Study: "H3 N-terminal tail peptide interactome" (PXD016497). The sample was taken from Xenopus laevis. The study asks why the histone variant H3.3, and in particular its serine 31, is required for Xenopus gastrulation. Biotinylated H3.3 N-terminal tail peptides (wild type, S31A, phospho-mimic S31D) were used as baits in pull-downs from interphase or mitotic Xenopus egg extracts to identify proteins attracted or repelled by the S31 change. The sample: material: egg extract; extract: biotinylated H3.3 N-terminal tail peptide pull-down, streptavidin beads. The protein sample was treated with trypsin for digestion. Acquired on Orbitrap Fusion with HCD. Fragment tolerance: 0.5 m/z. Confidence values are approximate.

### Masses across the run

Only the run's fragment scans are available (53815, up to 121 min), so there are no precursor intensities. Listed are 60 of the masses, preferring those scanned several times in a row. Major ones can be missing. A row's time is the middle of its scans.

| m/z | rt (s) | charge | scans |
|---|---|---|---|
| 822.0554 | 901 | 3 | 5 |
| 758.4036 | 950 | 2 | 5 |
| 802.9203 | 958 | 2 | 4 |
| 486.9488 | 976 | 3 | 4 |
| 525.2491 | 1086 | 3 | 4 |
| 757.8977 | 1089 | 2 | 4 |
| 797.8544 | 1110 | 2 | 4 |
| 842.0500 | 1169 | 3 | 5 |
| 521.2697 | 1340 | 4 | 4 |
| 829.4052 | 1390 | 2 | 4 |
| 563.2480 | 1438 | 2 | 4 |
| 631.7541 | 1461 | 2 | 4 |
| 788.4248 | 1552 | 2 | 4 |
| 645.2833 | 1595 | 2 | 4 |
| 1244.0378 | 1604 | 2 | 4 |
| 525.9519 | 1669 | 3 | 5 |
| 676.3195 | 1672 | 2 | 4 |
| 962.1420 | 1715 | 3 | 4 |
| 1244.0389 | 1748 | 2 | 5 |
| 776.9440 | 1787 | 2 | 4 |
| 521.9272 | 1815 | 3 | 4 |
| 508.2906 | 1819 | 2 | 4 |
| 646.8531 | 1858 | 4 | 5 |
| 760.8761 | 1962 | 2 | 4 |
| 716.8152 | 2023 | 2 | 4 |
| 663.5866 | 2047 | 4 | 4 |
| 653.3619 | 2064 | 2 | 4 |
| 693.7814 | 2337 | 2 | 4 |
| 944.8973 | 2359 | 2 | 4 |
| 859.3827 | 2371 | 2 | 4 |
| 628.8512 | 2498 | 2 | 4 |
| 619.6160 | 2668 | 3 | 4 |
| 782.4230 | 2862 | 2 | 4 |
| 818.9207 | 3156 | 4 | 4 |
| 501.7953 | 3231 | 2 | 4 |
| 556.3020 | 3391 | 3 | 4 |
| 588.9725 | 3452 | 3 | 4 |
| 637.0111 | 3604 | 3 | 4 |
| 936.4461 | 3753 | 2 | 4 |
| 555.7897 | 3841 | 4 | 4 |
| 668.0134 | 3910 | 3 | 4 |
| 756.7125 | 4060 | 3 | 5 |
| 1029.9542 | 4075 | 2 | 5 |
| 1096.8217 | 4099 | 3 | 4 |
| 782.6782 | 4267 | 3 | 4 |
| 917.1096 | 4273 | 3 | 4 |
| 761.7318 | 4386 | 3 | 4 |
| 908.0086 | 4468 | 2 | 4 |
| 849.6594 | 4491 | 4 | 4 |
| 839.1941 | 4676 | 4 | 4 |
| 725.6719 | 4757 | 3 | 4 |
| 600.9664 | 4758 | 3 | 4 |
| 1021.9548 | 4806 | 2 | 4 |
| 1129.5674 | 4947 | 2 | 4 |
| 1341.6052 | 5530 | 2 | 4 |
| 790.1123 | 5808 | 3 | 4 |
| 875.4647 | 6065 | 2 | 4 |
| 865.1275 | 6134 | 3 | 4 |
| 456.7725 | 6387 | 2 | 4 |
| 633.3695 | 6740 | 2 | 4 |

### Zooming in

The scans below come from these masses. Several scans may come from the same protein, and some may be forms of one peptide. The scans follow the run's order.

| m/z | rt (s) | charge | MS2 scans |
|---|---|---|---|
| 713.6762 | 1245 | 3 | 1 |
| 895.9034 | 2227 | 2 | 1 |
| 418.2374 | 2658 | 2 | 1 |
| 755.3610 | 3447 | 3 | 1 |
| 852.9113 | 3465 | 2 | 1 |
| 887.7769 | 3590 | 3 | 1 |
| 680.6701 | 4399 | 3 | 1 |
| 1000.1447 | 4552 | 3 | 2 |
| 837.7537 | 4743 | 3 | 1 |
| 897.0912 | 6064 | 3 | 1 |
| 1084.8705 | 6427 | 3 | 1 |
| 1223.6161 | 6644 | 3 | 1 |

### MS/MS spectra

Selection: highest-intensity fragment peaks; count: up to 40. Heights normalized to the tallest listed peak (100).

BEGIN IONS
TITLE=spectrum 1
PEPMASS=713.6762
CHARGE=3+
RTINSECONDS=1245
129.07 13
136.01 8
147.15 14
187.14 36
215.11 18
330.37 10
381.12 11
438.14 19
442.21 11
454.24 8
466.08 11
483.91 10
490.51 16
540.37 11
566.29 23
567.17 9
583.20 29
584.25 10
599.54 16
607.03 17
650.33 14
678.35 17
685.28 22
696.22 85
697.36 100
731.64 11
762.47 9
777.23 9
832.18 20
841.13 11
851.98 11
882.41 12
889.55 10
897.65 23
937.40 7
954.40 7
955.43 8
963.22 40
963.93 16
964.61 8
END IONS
Proposed sequence: DVMIQVEDERRNSEQYK, 0.95
Protein: Myosin-9 (myh9.S, A0A1L8GGP5)
Assignments:
129.07 y1-H2O
136.01 Imm-Y
147.15 y1
187.14 a2
215.11 b2
438.14 y3
466.08 b8++
777.23 y12++
841.13 y13++
897.65 y14++
963.22 y15++

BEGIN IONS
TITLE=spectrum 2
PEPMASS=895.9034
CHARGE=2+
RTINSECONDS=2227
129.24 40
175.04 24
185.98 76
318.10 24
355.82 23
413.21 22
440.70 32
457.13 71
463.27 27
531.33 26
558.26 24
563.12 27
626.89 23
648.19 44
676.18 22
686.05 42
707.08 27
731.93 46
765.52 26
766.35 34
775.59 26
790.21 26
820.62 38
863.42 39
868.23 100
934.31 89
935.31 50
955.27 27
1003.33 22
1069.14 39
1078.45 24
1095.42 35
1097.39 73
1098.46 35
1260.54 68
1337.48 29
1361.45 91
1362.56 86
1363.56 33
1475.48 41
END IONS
Proposed sequence: GQMLTYYSDSSTPQGR, 0.99
Protein: Upk1b-prov protein (upk1a.S, Q6DDY2)
Assignments:
175.04 y1
185.98 b2
413.21 b4-NH3
457.13 y4
531.33 b5
558.26 y5
676.18 b6-H2O
934.31 y9
935.31 y9 iso1
1097.39 y10
1098.46 y10 iso1
1260.54 y11
1361.45 y12
1362.56 y12 iso1

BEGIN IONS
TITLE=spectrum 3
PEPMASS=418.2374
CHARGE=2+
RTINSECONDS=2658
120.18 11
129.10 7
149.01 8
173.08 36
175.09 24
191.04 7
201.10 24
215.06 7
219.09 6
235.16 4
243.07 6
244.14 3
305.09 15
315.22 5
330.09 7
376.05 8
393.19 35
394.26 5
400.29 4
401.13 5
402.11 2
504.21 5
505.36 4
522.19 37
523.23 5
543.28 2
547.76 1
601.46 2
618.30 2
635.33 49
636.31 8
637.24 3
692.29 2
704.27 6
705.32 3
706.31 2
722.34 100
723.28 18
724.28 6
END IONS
Proposed sequence: ISLEAFR, 0.99
Protein: NmrA-like family domain-containing protein 1 (nmral1.L, A0A8J1LSW8)
Assignments:
120.18 Imm-F
173.08 a2
175.09 y1
201.10 b2
305.09 y2-NH3
393.19 y3
394.26 y3 iso1
504.21 y4-H2O
522.19 y4
523.23 y4 iso1
618.30 y5-NH3
635.33 y5
636.31 y5 iso1
704.27 y6-H2O
722.34 y6
723.28 y6 iso1

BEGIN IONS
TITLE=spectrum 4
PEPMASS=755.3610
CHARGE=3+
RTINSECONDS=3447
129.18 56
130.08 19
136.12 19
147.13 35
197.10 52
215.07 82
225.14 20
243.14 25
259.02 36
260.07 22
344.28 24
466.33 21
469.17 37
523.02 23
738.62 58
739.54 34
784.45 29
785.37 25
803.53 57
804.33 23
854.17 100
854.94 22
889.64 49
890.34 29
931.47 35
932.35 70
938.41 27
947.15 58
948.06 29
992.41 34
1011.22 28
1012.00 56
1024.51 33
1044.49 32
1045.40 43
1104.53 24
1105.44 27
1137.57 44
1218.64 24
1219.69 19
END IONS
Proposed sequence: ELEDATETAEAMNREVNTLK, 0.90
Protein: Myosin-9 (myh9.S, A0A1L8GGP5)
Assignments:
129.18 y1-H2O
147.13 y1
215.07 a2
225.14 b2-H2O
243.14 b2
344.28 a3 or y3-NH3
469.17 b4-H2O
738.62 y13++
803.53 y14++
854.17 y15++
889.64 y16++
938.41 y17-NH3++ or y17-H2O++
947.15 y17++
1104.53 y9

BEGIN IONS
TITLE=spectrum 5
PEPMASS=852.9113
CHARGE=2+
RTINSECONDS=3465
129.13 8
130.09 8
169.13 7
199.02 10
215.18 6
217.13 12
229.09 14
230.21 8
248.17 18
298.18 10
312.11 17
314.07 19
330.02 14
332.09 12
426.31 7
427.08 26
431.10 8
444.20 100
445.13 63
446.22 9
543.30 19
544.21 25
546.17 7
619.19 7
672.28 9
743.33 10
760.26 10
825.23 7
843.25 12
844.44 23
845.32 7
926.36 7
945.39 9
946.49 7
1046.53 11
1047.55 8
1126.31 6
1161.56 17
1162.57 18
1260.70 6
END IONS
Proposed sequence: (ac)-ADTDVDTTTAEVPVTK, 0.99
Protein: LOC100127279 protein (ptmap12.L, A9JTJ1)
Assignments:
129.13 y1-H2O
229.09 b2
248.17 y2
312.11 b3-H2O
330.02 b3
426.31 y4-H2O
427.08 b4-H2O
444.20 y4
543.30 y5
544.21 b5
672.28 y6
743.33 y7
760.26 b7
843.25 b8-H2O
844.44 y8
845.32 y8 iso1
945.39 y9
946.49 y9 iso1
1046.53 y10
1047.55 y10 iso1
1161.56 y11
1162.57 b11
1260.70 y12

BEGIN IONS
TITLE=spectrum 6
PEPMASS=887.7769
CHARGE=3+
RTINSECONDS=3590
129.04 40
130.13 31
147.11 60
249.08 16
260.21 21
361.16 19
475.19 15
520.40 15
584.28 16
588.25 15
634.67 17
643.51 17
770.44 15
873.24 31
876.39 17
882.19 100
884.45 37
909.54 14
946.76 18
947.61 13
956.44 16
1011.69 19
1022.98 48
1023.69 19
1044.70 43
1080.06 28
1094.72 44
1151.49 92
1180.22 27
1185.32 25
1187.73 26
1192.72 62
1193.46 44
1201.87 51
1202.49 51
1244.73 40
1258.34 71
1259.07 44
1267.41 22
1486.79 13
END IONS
Proposed sequence: LQRELEDATETAEAMNREVNTLK, 0.99
Protein: Myosin-9 (myh9.S, A0A1L8GGP5)
Assignments:
129.04 y1-H2O
147.11 y1
260.21 y2
361.16 y3
475.19 y4
584.28 b10-H2O++
588.25 y10++
770.44 b14-H2O++
884.45 b7
946.76 y17++
956.44 y8-NH3
1011.69 y18++
1044.70 b18++
1151.49 b20++
1192.72 b21-H2O++
1201.87 b21++
1258.34 b22++
1486.79 b13

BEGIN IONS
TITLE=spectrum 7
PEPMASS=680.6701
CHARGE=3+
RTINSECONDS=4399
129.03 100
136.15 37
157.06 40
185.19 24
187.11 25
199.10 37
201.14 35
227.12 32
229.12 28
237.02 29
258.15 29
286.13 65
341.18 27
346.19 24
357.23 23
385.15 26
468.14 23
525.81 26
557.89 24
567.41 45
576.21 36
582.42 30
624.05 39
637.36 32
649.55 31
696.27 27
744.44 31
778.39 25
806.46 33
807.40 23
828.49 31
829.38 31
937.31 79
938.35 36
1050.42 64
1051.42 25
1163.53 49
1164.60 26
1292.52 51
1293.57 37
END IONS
Proposed sequence: VGEVTYVELLMDDEGKSR, 0.99
Protein: Heterogeneous nuclear ribonucleoprotein M isoform X1 (hnrnpm.L, A0A1L8HW32)
Assignments:
129.03 a2
136.15 Imm-Y
157.06 b2
258.15 a3
286.13 b3
346.19 y6++
357.23 a4
385.15 b4
468.14 b5-H2O
525.81 y9++
576.21 y5
582.42 y10++
696.27 y12++
806.46 y7
828.49 y14++
937.31 y8
938.35 y8 iso1
1050.42 y9
1051.42 y9 iso1
1163.53 y10
1164.60 y10 iso1
1292.52 y11
1293.57 y11 iso1

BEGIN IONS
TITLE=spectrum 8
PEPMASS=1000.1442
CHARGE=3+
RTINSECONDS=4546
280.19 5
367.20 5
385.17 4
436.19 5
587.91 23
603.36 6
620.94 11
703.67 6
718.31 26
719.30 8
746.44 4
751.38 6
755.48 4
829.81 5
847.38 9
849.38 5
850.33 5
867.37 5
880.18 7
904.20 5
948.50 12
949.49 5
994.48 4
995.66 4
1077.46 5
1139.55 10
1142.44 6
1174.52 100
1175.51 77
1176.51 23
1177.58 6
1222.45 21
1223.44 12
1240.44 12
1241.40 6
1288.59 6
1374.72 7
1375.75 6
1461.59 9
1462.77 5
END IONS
Proposed sequence: no confident match

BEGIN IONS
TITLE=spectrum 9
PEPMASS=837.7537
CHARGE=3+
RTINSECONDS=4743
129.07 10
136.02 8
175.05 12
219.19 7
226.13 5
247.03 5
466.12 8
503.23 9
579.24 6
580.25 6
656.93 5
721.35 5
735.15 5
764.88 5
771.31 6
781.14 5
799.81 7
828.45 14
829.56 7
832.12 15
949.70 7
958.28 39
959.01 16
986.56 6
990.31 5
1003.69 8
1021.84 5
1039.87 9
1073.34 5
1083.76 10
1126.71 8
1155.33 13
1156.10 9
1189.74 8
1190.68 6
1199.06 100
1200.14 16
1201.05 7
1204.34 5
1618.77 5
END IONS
Proposed sequence: none found

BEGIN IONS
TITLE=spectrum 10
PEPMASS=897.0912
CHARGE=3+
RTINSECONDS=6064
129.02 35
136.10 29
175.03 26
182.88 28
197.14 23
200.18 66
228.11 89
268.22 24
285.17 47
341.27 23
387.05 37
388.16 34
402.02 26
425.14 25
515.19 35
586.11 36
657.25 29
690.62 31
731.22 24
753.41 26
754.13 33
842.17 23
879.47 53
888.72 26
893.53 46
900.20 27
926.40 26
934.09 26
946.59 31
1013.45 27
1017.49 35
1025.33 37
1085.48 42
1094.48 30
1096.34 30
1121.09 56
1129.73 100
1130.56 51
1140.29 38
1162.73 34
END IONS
Proposed sequence: NLGFPGAQELGNMFEFYQMKPDR, 0.90
Protein: NmrA-like family domain-containing protein 1 (nmral1.L, A0A8J1LSW8)
Assignments:
136.10 Imm-Y
175.03 y1
200.18 a2
228.11 b2
285.17 b3
387.05 y3
515.19 y4
586.11 b6
657.25 b7
753.41 y19+++
888.72 y14++
1013.45 b18-H2O++
1129.73 y19++

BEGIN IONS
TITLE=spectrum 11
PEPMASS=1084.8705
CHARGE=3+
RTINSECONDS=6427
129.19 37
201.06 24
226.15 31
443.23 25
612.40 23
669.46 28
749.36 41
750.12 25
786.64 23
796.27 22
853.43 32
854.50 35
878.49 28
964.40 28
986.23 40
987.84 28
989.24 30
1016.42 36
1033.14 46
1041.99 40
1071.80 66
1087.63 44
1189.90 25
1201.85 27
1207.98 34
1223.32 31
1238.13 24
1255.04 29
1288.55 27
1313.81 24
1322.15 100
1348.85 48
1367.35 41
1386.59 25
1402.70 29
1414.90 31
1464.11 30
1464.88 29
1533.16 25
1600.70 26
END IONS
Proposed sequence: QINDLGDRVDKLEQITDEHTTALQEDQK, 0.45
Protein: Uncharacterized protein (XELAEV_18033232mg, A0A974CJ72), if the peptide is right
Assignments:
129.19 y1-H2O
443.23 a4
749.36 b13++
1016.42 y9-NH3
1033.14 b18-H2O++ or y9
1041.99 b18++
1238.13 b22-H2O++
1367.35 b24++ or b12
1414.90 y12

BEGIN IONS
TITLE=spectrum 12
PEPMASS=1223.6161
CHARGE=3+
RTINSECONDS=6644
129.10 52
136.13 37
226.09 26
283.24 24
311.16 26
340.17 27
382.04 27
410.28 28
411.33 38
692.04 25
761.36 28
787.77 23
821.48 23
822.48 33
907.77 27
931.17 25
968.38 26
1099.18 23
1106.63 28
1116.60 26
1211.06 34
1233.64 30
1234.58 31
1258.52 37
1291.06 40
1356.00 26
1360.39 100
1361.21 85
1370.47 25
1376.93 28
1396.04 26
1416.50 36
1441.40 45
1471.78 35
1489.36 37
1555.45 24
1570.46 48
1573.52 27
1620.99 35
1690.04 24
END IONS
Proposed sequence: GIGTVTYEQPIEAVQAISMFNGQPLFDRPMMVK as its M+1 isotope, 0.80
Protein: Heterogeneous nuclear ribonucleoprotein M isoform X1 (hnrnpm.L, A0A1L8HW32), if the peptide is right
Assignments:
129.10 y1-H2O
136.13 Imm-Y
311.16 b4-H2O
410.28 b5-H2O
411.33 b8++
761.36 y6
821.48 b8
1116.60 b21-H2O++
1233.64 y10
1360.39 y24++
1570.46 y27++
1620.99 y28++

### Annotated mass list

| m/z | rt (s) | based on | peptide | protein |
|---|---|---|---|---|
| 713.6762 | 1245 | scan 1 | DVMIQVEDERRNSEQYK | myh9.S |
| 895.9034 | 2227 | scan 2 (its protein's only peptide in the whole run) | GQMLTYYSDSSTPQGR | upk1a.S (rests on one peptide) |
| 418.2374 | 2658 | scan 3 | ISLEAFR | nmral1.L |
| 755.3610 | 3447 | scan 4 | ELEDATETAEAMNREVNTLK | myh9.S |
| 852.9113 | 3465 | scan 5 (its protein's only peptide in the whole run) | (ac)-ADTDVDTTTAEVPVTK | ptmap12.L (rests on one peptide) |
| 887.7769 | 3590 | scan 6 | LQRELEDATETAEAMNREVNTLK | myh9.S |
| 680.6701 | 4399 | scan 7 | VGEVTYVELLMDDEGKSR | hnrnpm.L |
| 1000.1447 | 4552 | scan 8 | not assigned | - |
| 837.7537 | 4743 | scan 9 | not assigned | - |
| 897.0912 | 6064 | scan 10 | NLGFPGAQELGNMFEFYQMKPDR | nmral1.L |
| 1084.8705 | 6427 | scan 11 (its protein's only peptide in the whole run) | QINDLGDRVDKLEQITDEHTTALQEDQK (only a guess) | Uncharacterized protein (A0A974CJ72), if the peptide is right (rests on one peptide) |
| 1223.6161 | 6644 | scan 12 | GIGTVTYEQPIEAVQAISMFNGQPLFDRPMMVK as its M+1 isotope (uncertain) | hnrnpm.L, if the peptide is right |

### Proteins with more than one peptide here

- Scans 1, 4 and 6: 3 peptides of Myosin-9 (myh9.S, A0A1L8GGP5). These scans cover residues 1846-1862 and 1896-1918 of its 1960 residues.
- Scans 3 and 10: 2 peptides of NmrA-like family domain-containing protein 1 (nmral1.L, A0A8J1LSW8). These scans cover residues 241-270 of its 299 residues.